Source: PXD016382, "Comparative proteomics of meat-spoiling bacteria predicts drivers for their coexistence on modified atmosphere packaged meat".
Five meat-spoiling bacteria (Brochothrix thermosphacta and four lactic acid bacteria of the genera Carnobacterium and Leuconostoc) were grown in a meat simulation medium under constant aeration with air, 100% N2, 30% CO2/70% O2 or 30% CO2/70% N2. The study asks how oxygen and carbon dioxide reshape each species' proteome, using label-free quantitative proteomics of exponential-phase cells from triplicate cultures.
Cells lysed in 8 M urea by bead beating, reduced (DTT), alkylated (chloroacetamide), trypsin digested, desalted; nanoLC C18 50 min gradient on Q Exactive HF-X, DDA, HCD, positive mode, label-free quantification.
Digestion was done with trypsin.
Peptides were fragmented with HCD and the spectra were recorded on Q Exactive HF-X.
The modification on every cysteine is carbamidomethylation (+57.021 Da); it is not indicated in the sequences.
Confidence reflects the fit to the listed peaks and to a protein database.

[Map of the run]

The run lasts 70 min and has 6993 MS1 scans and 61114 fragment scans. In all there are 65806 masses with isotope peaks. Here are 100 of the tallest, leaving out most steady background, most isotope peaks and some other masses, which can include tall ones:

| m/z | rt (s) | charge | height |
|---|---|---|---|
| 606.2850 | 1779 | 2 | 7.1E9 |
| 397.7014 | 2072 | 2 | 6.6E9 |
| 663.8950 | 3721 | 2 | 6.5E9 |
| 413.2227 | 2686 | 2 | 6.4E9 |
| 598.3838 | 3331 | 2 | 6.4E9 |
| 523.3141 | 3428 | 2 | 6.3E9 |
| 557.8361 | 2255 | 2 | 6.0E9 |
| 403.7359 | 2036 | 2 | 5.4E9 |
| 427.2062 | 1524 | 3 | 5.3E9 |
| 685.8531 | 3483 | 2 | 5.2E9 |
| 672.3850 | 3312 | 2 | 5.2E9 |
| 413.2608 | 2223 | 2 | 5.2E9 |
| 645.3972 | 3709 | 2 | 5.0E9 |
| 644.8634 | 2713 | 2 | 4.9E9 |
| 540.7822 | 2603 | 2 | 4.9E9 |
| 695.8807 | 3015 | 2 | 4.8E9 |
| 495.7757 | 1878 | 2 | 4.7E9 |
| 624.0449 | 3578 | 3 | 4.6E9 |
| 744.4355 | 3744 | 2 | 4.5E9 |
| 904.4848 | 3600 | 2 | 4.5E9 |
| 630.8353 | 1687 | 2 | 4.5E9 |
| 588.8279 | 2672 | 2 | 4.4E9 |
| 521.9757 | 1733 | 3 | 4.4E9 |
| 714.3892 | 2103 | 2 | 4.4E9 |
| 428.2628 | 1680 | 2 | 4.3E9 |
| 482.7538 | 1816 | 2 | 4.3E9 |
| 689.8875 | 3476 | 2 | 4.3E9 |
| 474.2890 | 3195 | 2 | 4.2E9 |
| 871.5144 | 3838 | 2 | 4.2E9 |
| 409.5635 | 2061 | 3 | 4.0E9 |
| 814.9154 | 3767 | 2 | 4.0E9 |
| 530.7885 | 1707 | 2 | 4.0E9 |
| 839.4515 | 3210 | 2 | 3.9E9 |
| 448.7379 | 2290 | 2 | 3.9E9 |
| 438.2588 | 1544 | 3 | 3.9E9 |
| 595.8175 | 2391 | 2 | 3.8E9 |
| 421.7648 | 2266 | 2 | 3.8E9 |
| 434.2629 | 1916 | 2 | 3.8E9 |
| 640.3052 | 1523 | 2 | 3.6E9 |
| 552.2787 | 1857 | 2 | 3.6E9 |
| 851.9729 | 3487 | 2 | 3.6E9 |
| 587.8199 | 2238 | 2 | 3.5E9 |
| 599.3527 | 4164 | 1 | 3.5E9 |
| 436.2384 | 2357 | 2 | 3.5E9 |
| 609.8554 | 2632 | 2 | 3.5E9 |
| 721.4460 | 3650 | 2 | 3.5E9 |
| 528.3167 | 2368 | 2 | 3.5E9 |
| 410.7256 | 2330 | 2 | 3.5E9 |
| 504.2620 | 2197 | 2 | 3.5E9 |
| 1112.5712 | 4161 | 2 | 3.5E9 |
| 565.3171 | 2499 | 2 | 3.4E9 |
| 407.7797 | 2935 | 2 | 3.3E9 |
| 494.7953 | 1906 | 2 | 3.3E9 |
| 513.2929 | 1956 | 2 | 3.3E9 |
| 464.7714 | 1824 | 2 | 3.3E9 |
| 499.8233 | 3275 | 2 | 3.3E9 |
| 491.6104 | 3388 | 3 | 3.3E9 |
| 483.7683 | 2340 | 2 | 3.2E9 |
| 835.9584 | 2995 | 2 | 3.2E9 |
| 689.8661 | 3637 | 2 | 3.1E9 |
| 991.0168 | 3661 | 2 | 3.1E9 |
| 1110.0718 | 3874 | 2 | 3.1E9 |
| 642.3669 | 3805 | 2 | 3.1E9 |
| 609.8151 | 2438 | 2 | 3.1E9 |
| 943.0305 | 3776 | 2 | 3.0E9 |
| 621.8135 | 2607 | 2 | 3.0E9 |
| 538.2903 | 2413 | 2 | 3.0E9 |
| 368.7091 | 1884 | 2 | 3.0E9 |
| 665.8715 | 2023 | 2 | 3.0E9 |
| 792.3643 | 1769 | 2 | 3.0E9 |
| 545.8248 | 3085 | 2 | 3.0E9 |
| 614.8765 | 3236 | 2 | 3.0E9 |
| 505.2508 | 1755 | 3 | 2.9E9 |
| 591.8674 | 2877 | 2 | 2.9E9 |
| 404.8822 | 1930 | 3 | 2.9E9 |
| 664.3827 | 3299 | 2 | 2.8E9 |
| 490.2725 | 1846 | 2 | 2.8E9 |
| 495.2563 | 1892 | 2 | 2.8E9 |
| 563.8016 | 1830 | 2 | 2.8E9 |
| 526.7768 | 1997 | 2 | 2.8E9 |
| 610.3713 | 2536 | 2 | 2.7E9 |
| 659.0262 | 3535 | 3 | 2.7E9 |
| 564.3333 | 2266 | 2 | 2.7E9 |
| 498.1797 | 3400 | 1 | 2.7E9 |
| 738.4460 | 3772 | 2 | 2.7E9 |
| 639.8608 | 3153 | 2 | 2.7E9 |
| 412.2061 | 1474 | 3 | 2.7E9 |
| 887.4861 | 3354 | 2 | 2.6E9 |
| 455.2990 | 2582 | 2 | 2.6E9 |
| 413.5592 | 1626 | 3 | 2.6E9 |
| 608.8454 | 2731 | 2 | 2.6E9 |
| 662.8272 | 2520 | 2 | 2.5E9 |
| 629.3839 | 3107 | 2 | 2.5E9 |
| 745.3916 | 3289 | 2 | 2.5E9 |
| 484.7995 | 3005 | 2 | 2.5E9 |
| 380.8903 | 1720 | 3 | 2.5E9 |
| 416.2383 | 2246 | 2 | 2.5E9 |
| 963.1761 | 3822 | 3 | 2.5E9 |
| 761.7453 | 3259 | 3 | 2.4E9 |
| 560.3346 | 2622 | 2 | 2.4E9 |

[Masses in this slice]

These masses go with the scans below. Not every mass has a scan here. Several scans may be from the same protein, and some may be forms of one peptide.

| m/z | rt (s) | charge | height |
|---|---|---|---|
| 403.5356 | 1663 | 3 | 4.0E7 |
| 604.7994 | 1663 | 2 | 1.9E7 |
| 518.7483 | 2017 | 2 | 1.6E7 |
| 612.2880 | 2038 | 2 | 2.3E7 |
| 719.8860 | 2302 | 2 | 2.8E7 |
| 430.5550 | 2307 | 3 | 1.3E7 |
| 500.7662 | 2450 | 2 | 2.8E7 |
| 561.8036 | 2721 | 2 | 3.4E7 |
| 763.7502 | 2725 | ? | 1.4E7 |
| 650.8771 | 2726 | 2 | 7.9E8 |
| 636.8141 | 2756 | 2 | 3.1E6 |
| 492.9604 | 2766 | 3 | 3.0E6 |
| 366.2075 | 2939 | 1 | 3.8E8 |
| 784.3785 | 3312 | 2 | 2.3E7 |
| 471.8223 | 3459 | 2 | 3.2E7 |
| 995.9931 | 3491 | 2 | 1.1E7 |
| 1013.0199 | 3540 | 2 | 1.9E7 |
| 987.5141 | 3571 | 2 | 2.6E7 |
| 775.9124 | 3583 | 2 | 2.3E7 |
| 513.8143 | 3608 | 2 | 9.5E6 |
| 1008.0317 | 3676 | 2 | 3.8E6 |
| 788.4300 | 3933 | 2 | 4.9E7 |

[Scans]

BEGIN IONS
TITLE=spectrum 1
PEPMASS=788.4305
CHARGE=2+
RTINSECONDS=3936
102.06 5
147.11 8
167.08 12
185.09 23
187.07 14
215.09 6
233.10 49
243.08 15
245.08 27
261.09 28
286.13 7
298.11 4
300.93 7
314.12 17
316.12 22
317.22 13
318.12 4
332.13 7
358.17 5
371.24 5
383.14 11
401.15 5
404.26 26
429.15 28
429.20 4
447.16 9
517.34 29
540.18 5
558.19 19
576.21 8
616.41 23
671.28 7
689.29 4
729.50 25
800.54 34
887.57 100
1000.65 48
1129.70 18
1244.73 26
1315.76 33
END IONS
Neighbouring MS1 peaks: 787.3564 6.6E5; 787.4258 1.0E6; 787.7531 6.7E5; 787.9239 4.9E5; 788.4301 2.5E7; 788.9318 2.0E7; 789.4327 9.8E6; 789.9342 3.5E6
Putative IDs:
- EMADELSALVLSGLK (99%)
From: ASCH domain-containing protein (CKN69_06835, A0A4R9CJ67)
Labelled peaks: 147.11 y1; 317.22 y3; 404.26 y4; 517.34 y5; 616.41 y6; 729.50 y7; 800.54 y8; 887.57 y9; 1000.65 y10; 1129.70 y11; 1244.73 y12; 1315.76 y13; 261.09 b2; 332.13 b3; 447.16 b4; 576.21 b5; 689.29 b6; 243.08 b2-18; 314.12 b3-18; 429.15 b4-18; 558.19 b5-18; 671.28 b6-18; 102.06 a1; 233.10 a2; 187.07 internal AD; 245.08 internal DE; 298.11 internal ADE-18; 316.12 internal ADE; 318.12 internal MAD; 358.17 internal DEL; 371.24 internal SALV; 429.20 internal ADEL

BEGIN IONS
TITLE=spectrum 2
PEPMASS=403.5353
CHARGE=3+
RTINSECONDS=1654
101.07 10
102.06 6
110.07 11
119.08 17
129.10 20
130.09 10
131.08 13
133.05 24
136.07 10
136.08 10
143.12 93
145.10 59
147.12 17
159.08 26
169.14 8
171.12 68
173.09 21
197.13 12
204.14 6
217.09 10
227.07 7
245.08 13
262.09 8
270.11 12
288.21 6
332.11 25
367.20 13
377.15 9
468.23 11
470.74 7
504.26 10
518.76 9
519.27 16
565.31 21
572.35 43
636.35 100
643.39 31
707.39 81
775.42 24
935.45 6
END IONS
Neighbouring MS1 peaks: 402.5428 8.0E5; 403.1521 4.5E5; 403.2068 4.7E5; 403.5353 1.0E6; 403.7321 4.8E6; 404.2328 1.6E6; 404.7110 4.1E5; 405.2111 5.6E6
Putative IDs:
- TATCSALHGYK (99%)
From: ASCH domain-containing protein (CKN69_06835, A0A4R9CJ67)
Labelled peaks: 147.12 y1; 367.20 y3; 504.26 y4; 775.42 y7; 935.45 y8; 468.23 y8(2+); 518.76 y9(2+); 173.09 b2; 129.10 y1-18; 130.09 y1-17; 145.10 a2; 110.07 imm. H; 133.05 imm. C(cam); 136.08 imm. Y

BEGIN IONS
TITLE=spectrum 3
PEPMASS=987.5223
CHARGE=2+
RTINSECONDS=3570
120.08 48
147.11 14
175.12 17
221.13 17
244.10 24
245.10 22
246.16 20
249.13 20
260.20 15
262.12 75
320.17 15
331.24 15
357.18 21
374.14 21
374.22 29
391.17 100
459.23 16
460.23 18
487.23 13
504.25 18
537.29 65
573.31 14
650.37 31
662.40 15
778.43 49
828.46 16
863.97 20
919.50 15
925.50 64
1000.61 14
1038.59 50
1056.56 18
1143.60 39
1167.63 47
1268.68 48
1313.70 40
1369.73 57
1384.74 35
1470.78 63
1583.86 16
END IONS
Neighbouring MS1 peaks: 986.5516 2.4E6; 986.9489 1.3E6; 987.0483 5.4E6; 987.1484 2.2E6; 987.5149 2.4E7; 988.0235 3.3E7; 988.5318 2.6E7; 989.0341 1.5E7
Putative IDs:
- FNELTTTELFQIYQAR (90%)
From: GNAT family N-acetyltransferase (MX635_06030, A0AAW8R822)
Labelled peaks: 175.12 y1; 246.16 y2; 374.22 y3; 537.29 y4; 650.37 y5; 778.43 y6; 925.50 y7; 1038.59 y8; 1167.63 y9; 1268.68 y10; 1369.73 y11; 1470.78 y12; 1583.86 y13; 262.12 b2; 391.17 b3; 504.25 b4; 245.10 b2-17; 374.14 b3-17; 487.23 b4-17; 244.10 internal NE; 357.18 internal NEL; 120.08 imm. F
Likely co-fragmented peptide: TFATGIAGISHAADSLMAIK (2+, m/z 988.03): 147.11 y1; 249.13 b2; 260.20 y2; 320.17 b3; 331.24 y3; 662.40 y6; 919.50 b10; 1056.56 b11; 1143.60 y11; 1313.70 y13; 1384.74 y14

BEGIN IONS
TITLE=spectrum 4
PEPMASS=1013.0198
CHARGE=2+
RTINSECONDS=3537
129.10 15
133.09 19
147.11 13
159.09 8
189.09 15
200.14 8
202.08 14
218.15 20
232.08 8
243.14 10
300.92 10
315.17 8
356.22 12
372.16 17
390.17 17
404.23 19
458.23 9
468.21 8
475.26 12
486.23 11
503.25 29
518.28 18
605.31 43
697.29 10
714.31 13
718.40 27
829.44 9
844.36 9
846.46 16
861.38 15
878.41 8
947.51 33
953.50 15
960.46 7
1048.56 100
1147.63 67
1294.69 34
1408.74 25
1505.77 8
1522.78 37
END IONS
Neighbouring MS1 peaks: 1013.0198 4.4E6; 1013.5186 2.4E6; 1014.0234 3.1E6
Putative IDs:
- STSNLNNFVTTQLSNWAK (99%)
From: Cyclic-di-AMP phosphodiesterase (CKN69_02550, A0A7Z8G5G7)
Labelled peaks: 147.11 y1; 218.15 y2; 404.23 y3; 518.28 y4; 605.31 y5; 718.40 y6; 846.46 y7; 947.51 y8; 1048.56 y9; 1147.63 y10; 1294.69 y11; 1408.74 y12; 1522.78 y13; 189.09 b2; 390.17 b4; 503.25 b5; 878.41 b8; 129.10 y1-18; 200.14 y2-18; 829.44 y7-17; 1505.77 y13-17; 372.16 b4-18; 486.23 b5-17; 861.38 b8-17; 960.46 b9-17; 475.26 a5; 202.08 internal SN; 315.17 internal SNL; 159.09 imm. W

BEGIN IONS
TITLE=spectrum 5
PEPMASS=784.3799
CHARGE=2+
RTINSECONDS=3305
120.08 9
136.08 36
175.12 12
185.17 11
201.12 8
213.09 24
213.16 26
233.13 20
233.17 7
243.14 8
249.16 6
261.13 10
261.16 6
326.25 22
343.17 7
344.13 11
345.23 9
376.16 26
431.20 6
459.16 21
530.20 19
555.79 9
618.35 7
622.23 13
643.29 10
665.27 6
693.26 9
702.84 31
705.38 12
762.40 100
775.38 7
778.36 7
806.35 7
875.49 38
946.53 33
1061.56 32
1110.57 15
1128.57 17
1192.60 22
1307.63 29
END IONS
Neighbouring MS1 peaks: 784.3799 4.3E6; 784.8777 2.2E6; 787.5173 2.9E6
Putative IDs:
- YPDMDAIGSCLGIR (99%)
From: Cyclic-di-AMP phosphodiesterase (CKN69_02550, A0A7Z8G5G7)
Labelled peaks: 175.12 y1; 345.23 y3; 618.35 y5; 705.38 y6; 762.40 y7; 875.49 y8; 946.53 y9; 1061.56 y10; 1192.60 y11; 1307.63 y12; 702.84 y13(2+); 261.13 b2; 376.16 b3; 622.23 b5; 693.26 b6; 806.35 b7; 233.13 a2; 665.27 a6; 778.36 a7; 775.38 p-18(2+); 213.09 internal PD; 344.13 internal PDM; 459.16 internal PDMD; 530.20 internal PDMDA; 643.29 internal PDMDAI; 136.08 imm. Y

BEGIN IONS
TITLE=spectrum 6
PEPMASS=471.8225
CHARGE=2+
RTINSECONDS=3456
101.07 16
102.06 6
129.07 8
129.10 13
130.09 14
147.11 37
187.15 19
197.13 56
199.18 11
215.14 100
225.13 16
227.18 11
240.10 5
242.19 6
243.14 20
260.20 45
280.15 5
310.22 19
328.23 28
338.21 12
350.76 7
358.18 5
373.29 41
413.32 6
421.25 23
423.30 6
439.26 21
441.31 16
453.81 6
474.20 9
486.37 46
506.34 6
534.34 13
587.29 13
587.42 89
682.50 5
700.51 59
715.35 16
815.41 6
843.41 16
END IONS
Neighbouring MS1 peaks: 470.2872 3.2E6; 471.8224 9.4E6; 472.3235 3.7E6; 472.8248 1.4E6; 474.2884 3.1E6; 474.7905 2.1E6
Putative IDs:
- ELLTIILK (99%)
From: GNAT family N-acetyltransferase (MX635_06030, A0AAW8R822)
Labelled peaks: 147.11 y1; 260.20 y2; 373.29 y3; 486.37 y4; 587.42 y5; 700.51 y6; 350.76 y6(2+); 243.14 b2; 129.10 y1-18; 130.09 y1-17; 242.19 y2-18; 682.50 y6-18; 225.13 b2-18; 338.21 b3-18; 439.26 b4-18; 102.06 a1; 215.14 a2; 328.23 a3; 199.18 internal LL-28; 227.18 internal LL; 441.31 internal LLTI

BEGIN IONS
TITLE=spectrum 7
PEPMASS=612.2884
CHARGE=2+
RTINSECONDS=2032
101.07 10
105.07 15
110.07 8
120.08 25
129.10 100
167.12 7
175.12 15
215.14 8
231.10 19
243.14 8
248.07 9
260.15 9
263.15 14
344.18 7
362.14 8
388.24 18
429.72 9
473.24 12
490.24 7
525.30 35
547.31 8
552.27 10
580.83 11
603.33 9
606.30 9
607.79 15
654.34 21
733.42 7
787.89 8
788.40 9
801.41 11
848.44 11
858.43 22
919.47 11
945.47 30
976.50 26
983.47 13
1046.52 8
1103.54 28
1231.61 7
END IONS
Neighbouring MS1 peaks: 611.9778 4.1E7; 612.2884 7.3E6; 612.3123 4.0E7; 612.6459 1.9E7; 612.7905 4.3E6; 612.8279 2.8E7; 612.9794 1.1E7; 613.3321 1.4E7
Putative IDs:
- SCGADSVMIQR (90%)
From: Cyclic-di-AMP phosphodiesterase (CKN69_02550, A0A7Z8G5G7)
Labelled peaks: 175.12 y1; 547.31 y4; 733.42 y6; 848.44 y7; 919.47 y8; 976.50 y9; 248.07 b2; 101.07 imm. Q
Likely co-fragmented peptide: KMTELQGTSGFEHNVR (3+, m/z 611.98): 260.15 b2; 388.24 y3; 490.24 b4; 525.30 y4; 603.33 b5; 654.34 y5; 801.41 y6; 858.43 y7; 945.47 y8; 1046.52 y9; 1103.54 y10; 1231.61 y11

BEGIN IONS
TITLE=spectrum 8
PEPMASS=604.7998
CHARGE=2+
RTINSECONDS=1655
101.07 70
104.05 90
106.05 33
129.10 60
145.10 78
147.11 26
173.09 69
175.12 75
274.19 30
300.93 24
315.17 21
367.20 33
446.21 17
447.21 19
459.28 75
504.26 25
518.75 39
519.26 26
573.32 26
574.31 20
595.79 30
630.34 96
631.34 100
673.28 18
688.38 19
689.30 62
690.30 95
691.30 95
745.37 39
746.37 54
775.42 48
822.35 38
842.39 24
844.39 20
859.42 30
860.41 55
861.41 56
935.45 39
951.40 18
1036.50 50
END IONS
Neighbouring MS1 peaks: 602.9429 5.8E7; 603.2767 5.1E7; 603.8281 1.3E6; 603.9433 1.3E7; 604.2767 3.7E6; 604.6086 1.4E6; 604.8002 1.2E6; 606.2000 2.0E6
The same neutral mass as scan 2, at another charge and at about the same time. Recurring here: scan 2's b2, y1, y3, y4, y7, y8 and y9(2+).
Putative IDs:
- TATCSALHGYK (99%)
From: ASCH domain-containing protein (CKN69_06835, A0A4R9CJ67)
Labelled peaks: 147.11 y1; 367.20 y3; 504.26 y4; 688.38 y6; 775.42 y7; 935.45 y8; 1036.50 y9; 518.75 y9(2+); 173.09 b2; 842.39 b8; 129.10 y1-18; 145.10 a2

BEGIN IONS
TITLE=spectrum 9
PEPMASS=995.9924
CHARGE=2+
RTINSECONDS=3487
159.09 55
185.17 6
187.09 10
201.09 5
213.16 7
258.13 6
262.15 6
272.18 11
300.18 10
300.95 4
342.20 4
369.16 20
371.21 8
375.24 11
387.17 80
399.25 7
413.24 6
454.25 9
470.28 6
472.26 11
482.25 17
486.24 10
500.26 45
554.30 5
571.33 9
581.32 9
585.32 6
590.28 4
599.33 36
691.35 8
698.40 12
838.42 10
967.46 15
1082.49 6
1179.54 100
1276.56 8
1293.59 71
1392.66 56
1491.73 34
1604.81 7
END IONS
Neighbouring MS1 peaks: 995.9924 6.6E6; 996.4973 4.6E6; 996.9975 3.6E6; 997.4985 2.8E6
Putative IDs:
- EAWIVVNPDEFSNDISR (99%)
From: Cyclic-di-AMP phosphodiesterase (CKN69_02550, A0A7Z8G5G7)
Labelled peaks: 262.15 y2; 375.24 y3; 691.35 y6; 838.42 y7; 967.46 y8; 1082.49 y9; 1179.54 y10; 590.28 y10(2+); 1293.59 y11; 1392.66 y12; 1491.73 y13; 1604.81 y14; 201.09 b2; 387.17 b3; 500.26 b4; 599.33 b5; 698.40 b6; 472.26 y4-18; 1276.56 y11-17; 369.16 b3-18; 482.25 b4-18; 581.32 b5-18; 571.33 a5; 185.17 internal IV-28; 213.16 internal IV; 258.13 internal AW; 272.18 internal WI-28; 300.18 internal WI; 371.21 internal AWI; 399.25 internal WIV; 159.09 imm. W

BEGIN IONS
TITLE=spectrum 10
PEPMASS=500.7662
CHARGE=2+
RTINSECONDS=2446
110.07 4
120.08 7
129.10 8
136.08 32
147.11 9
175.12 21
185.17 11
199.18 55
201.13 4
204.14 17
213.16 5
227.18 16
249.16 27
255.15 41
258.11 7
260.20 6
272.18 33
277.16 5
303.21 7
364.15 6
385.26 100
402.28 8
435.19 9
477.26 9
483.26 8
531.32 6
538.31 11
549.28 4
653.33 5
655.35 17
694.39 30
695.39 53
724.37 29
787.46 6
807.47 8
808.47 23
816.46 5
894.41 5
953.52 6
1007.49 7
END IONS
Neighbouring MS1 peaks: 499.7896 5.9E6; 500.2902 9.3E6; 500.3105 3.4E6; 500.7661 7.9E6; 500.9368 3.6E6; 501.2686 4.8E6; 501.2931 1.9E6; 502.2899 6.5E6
Putative IDs:
- YIADLSYR (99%)
From: Cyclic-di-AMP phosphodiesterase (CKN69_02550, A0A7Z8G5G7)
Labelled peaks: 175.12 y1; 538.31 y4; 653.33 y5; 724.37 y6; 277.16 b2; 249.16 a2; 136.08 imm. Y

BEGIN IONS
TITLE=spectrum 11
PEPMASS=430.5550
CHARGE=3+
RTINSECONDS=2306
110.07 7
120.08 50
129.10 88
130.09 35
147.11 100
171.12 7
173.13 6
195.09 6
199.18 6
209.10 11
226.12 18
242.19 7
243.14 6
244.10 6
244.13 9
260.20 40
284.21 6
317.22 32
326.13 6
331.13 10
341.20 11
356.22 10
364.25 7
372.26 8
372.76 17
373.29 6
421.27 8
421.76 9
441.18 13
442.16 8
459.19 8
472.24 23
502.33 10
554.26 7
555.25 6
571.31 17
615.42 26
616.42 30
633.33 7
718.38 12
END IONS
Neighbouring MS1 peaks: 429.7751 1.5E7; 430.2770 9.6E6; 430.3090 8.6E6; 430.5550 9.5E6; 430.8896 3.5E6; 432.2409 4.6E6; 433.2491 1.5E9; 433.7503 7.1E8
Putative IDs:
- QSDQIFVMGHK (99%)
From: Cyclic-di-AMP phosphodiesterase (CKN69_02550, A0A7Z8G5G7)
Labelled peaks: 147.11 y1; 341.20 y3; 472.24 y4; 571.31 y5; 718.38 y6; 331.13 b3; 459.19 b4; 129.10 y1-18; 130.09 y1-17; 441.18 b4-18; 442.16 b4-17; 554.26 b5-18; 555.25 b5-17; 195.09 internal GH; 244.10 internal DQ; 326.13 internal MGH; 110.07 imm. H; 120.08 imm. F

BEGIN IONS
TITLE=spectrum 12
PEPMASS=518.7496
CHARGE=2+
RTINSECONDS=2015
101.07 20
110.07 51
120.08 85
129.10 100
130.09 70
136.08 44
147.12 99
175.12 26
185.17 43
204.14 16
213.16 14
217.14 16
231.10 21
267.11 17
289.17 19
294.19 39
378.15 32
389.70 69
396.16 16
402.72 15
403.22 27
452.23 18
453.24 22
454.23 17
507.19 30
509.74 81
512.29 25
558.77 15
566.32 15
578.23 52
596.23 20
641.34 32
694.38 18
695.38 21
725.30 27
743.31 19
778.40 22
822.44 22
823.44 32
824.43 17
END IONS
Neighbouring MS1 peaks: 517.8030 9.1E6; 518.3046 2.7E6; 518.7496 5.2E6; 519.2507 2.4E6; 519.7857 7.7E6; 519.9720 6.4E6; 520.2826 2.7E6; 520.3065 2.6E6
Putative IDs:
- EEHEAFFK (99%)
From: ASCH domain-containing protein (CKN69_06835, A0A4R9CJ67)
Labelled peaks: 147.12 y1; 294.19 y2; 512.29 y4; 641.34 y5; 778.40 y6; 389.70 y6(2+); 454.23 y7(2+); 396.16 b3; 596.23 b5; 743.31 b6; 129.10 y1-18; 130.09 y1-17; 378.15 b3-18; 507.19 b4-18; 578.23 b5-18; 725.30 b6-18; 231.10 a2; 509.74 p-18(2+); 267.11 internal EH; 110.07 imm. H; 120.08 imm. F

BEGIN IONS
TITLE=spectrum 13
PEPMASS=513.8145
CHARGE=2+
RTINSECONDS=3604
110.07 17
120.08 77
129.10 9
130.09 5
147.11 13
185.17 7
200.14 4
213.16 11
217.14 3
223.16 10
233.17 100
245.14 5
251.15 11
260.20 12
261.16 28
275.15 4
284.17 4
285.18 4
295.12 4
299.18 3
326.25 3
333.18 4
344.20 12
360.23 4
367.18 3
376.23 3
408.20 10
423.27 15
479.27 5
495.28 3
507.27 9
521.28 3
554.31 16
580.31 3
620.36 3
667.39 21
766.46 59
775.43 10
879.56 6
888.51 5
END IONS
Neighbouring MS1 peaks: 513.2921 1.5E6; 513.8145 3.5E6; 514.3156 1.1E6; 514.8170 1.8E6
Putative IDs:
- FIVLMYLK (99%)
From: Cyclic-di-AMP phosphodiesterase (CKN69_02550, A0A7Z8G5G7)
Labelled peaks: 147.11 y1; 260.20 y2; 423.27 y3; 554.31 y4; 667.39 y5; 766.46 y6; 879.56 y7; 261.16 b2; 360.23 b3; 129.10 y1-18; 130.09 y1-17; 233.17 a2; 185.17 internal IV-28; 213.16 internal IV; 217.14 internal LM-28; 245.14 internal LM; 295.12 internal MY; 326.25 internal IVL; 344.20 internal VLM; 408.20 internal LMY; 507.27 internal VLMY; 521.28 internal LMYL; 120.08 imm. F

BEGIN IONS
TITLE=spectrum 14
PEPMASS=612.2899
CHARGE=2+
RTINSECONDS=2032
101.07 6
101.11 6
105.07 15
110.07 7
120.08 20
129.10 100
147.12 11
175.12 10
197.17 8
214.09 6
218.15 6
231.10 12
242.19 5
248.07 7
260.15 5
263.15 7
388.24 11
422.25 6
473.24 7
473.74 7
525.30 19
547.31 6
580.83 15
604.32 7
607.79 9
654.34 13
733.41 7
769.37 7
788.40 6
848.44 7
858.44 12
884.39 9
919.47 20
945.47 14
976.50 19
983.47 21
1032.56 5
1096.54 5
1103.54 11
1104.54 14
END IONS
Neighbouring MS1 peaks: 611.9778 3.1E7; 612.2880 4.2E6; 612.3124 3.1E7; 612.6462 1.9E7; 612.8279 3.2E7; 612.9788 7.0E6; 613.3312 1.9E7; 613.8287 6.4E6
Same precursor as scan 7 and at about the same time. Shared peaks include scan 7's b2, y1, y4, y6, y7 and y9.
Putative IDs:
- SCGADSVMIQR (99%)
From: Cyclic-di-AMP phosphodiesterase (CKN69_02550, A0A7Z8G5G7)
Labelled peaks: 175.12 y1; 547.31 y4; 733.41 y6; 848.44 y7; 976.50 y9; 248.07 b2; 101.07 imm. Q
Likely co-fragmented peptide: KMTELQGTSGFEHNVR (3+, m/z 611.98): 260.15 b2; 388.24 y3; 525.30 y4; 654.34 y5; 858.44 y7; 945.47 y8; 1103.54 y10

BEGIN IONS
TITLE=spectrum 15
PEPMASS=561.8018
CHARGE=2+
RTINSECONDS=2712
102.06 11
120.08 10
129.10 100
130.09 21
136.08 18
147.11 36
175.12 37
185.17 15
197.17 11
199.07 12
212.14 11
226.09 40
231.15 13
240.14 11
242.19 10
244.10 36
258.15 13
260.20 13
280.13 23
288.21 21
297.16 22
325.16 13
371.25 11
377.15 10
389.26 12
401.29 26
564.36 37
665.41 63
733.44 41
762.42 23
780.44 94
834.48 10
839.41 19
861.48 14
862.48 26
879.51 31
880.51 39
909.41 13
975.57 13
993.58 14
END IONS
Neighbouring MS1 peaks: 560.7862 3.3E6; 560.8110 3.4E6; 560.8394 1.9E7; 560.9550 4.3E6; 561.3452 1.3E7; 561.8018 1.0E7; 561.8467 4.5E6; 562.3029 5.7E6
Putative IDs:
- ENVDTYLLR (99%)
From: Cyclic-di-AMP phosphodiesterase (CKN69_02550, A0A7Z8G5G7)
Labelled peaks: 175.12 y1; 288.21 y2; 401.29 y3; 564.36 y4; 665.41 y5; 780.44 y6; 879.51 y7; 244.10 b2; 762.42 y6-18; 862.48 y7-17; 226.09 b2-18; 325.16 b3-18; 102.06 a1; 136.08 imm. Y

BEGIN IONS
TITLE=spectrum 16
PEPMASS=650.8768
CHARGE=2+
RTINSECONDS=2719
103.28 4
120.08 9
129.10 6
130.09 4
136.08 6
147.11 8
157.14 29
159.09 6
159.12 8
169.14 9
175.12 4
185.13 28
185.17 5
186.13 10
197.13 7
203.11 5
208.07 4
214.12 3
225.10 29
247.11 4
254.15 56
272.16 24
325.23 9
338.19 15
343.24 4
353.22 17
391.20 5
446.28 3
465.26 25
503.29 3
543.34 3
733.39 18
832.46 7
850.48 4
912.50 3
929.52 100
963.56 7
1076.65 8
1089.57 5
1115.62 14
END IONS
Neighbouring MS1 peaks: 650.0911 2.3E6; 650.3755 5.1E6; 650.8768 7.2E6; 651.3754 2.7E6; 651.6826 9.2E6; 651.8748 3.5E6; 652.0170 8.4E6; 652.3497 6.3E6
Putative IDs:
- SHLIQSIEFVK (90%)
From: Cyclic-di-AMP phosphodiesterase (CKN69_02550, A0A7Z8G5G7)
Labelled peaks: 147.11 y1; 850.48 y7; 963.56 y8; 1076.65 y9; 225.10 b2; 338.19 b3; 129.10 y1-18; 130.09 y1-17; 832.46 y7-18; 120.08 imm. F
Likely co-fragmented peptide: AISVPVGTETLGR (2+, m/z 650.37): 175.12 y1; 185.13 b2; 272.16 b3; 446.28 y4; 733.39 y7; 929.52 y9; 1115.62 y11

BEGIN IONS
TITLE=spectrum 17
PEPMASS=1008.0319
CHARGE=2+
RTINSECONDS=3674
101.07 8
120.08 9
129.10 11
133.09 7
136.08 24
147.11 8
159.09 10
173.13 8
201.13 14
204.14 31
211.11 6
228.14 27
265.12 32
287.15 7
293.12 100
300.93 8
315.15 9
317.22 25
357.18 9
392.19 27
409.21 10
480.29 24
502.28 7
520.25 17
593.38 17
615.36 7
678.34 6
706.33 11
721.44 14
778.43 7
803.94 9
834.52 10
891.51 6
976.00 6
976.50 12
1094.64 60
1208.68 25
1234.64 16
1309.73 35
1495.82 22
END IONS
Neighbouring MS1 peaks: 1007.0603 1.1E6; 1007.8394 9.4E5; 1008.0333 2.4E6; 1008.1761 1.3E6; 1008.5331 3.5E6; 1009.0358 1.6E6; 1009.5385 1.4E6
Putative IDs:
- YEVQWTNPYLQLYLGK (99%)
From: Cyclic-di-AMP phosphodiesterase (CKN69_02550, A0A7Z8G5G7)
Labelled peaks: 147.11 y1; 204.14 y2; 317.22 y3; 480.29 y4; 593.38 y5; 721.44 y6; 834.52 y7; 1094.64 y9; 1208.68 y10; 1309.73 y11; 1495.82 y12; 293.12 b2; 392.19 b3; 520.25 b4; 706.33 b5; 129.10 y1-18; 803.94 y13-17(2+); 265.12 a2; 678.34 a5; 228.14 internal VQ; 287.15 internal QW-28; 315.15 internal QW; 357.18 internal EVQ; 615.36 internal PYLQL; 778.43 internal PYLQLY; 101.07 imm. Q; 136.08 imm. Y; 159.09 imm. W

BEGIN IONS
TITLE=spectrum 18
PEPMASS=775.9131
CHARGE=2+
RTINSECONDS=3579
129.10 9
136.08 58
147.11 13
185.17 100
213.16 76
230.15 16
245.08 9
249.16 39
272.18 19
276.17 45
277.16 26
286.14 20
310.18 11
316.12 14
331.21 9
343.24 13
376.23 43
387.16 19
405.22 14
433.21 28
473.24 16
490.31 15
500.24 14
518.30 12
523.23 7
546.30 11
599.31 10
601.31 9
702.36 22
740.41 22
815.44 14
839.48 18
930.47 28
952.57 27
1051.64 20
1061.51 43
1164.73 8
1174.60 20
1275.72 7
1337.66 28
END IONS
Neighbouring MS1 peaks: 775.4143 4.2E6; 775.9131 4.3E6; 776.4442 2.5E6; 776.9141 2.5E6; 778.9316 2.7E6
Putative IDs:
- VIYLMDITQYYK picked at isotope +1 (99%)
From: Cyclic-di-AMP phosphodiesterase (CKN69_02550, A0A7Z8G5G7)
Labelled peaks: 147.11 y1; 310.18 y2; 473.24 y3; 601.31 y4; 702.36 y5; 815.44 y6; 930.47 y7; 1061.51 y8; 1174.60 y9; 1337.66 y10; 213.16 b2; 376.23 b3; 129.10 y1-18; 185.17 a2; 249.16 internal IY-28; 277.16 internal IY; 523.23 internal YLMD; 136.08 imm. Y

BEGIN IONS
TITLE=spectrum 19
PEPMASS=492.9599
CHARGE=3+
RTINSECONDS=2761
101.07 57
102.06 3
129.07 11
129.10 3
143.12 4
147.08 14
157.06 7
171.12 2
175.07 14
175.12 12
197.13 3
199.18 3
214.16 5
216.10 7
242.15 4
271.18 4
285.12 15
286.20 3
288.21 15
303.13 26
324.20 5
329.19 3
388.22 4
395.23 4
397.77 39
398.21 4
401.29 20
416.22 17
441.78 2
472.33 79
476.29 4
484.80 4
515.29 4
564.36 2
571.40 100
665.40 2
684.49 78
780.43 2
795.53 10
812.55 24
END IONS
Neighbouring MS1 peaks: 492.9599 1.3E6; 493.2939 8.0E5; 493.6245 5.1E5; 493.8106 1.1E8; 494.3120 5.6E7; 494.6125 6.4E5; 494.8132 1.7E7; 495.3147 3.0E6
Against scan 15, this peptide measures about 354.27 Da heavier. The peaks in common include scan 15's y1, y2, y3, y4 and y6.
Putative IDs:
- LLKENVDTYLLR (90%)
From: Cyclic-di-AMP phosphodiesterase (CKN69_02550, A0A7Z8G5G7)
Labelled peaks: 175.12 y1; 288.21 y2; 401.29 y3; 564.36 y4; 780.43 y6; 271.18 y2-17; 199.18 a2; 102.06 imm. E
Likely co-fragmented peptide: SSQLVAIIR (2+, m/z 493.81): 175.07 b2; 303.13 b3; 416.22 b4; 472.33 y4; 515.29 b5; 571.40 y5; 684.49 y6; 812.55 y7

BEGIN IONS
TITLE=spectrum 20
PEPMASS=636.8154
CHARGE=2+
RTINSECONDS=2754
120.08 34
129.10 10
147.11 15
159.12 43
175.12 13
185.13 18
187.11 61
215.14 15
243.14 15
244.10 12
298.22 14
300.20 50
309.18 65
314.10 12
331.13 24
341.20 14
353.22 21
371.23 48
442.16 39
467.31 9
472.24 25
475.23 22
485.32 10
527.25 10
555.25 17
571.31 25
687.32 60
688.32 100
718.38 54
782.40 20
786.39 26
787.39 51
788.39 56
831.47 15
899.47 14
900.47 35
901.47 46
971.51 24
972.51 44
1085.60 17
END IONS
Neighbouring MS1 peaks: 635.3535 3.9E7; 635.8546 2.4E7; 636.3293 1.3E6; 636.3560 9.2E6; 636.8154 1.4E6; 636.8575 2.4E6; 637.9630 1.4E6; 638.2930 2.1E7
Against scan 11, this peptide measures about 17.03 Da lighter. The peaks in common include that scan's y1, y3, y4, y5 and y6. Shifted by that mass: scan 11's b3 to 314.10, b4 to 442.16.
Putative IDs:
- [-17.0265]-QSDQIFVMGHK (99%)
From: Cyclic-di-AMP phosphodiesterase (CKN69_02550, A0A7Z8G5G7)
Labelled peaks: 147.11 y1; 341.20 y3; 472.24 y4; 571.31 y5; 718.38 y6; 831.47 y7; 314.10 b3; 442.16 b4; 555.25 b5; 129.10 y1-18; 527.25 a5; 331.13 internal SDQ; 120.08 imm. F
Likely co-fragmented peptide: SVLAIVPDNGER (2+, m/z 635.35): 175.12 y1; 187.11 b2; 300.20 b3; 371.23 b4; 475.23 y4; 687.32 y6; 786.39 y7; 899.47 y8

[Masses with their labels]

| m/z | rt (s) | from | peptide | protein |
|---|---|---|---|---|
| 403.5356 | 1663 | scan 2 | TATCSALHGYK | ASCH domain-containing protein (A0A4R9CJ67) |
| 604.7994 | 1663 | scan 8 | TATCSALHGYK | ASCH domain-containing protein (A0A4R9CJ67) |
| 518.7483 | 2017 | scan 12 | EEHEAFFK | ASCH domain-containing protein (A0A4R9CJ67) |
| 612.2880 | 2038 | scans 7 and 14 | SCGADSVMIQR | Cyclic-di-AMP phosphodiesterase (A0A7Z8G5G7) |
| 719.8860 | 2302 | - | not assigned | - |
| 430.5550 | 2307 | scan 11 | QSDQIFVMGHK | Cyclic-di-AMP phosphodiesterase (A0A7Z8G5G7) |
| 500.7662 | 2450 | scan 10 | YIADLSYR | Cyclic-di-AMP phosphodiesterase (A0A7Z8G5G7) |
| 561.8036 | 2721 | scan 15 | ENVDTYLLR | Cyclic-di-AMP phosphodiesterase (A0A7Z8G5G7) |
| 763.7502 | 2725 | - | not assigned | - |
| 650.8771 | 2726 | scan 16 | SHLIQSIEFVK | Cyclic-di-AMP phosphodiesterase (A0A7Z8G5G7) |
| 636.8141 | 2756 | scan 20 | [-17.0265]-QSDQIFVMGHK | Cyclic-di-AMP phosphodiesterase (A0A7Z8G5G7) |
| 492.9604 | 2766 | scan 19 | LLKENVDTYLLR | Cyclic-di-AMP phosphodiesterase (A0A7Z8G5G7) |
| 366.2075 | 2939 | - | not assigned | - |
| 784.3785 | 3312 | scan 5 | YPDMDAIGSCLGIR | Cyclic-di-AMP phosphodiesterase (A0A7Z8G5G7) |
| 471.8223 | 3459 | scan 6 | ELLTIILK | GNAT family N-acetyltransferase (A0AAW8R822) |
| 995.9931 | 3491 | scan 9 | EAWIVVNPDEFSNDISR | Cyclic-di-AMP phosphodiesterase (A0A7Z8G5G7) |
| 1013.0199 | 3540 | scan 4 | STSNLNNFVTTQLSNWAK | Cyclic-di-AMP phosphodiesterase (A0A7Z8G5G7) |
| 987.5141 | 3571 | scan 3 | FNELTTTELFQIYQAR | GNAT family N-acetyltransferase (A0AAW8R822) |
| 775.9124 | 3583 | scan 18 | VIYLMDITQYYK picked at isotope +1 | Cyclic-di-AMP phosphodiesterase (A0A7Z8G5G7) |
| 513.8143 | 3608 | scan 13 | FIVLMYLK | Cyclic-di-AMP phosphodiesterase (A0A7Z8G5G7) |
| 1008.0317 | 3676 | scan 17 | YEVQWTNPYLQLYLGK | Cyclic-di-AMP phosphodiesterase (A0A7Z8G5G7) |
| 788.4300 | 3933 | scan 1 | EMADELSALVLSGLK | ASCH domain-containing protein (A0A4R9CJ67) |

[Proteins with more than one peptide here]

- Scans 1, 2, 8 and 12: 3 peptides of ASCH domain-containing protein (CKN69_06835, A0A4R9CJ67). These scans cover residues 34-59 and 118-125 of its 152 residues.
- Scans 3 and 6: 2 peptides of GNAT family N-acetyltransferase (MX635_06030, A0AAW8R822). These scans cover residues 8-23 and 88-95 of its 144 residues.
- Scans 4, 5, 7, 9, 10, 11, 13, 14, 15, 16, 17, 18, 19 and 20: 12 peptides of Cyclic-di-AMP phosphodiesterase (CKN69_02550, A0A7Z8G5G7). These scans cover residues 73-80, 103-118, 165-176, 207-224, 238-245, 347-371, 380-396 and 532-565 of its 666 residues.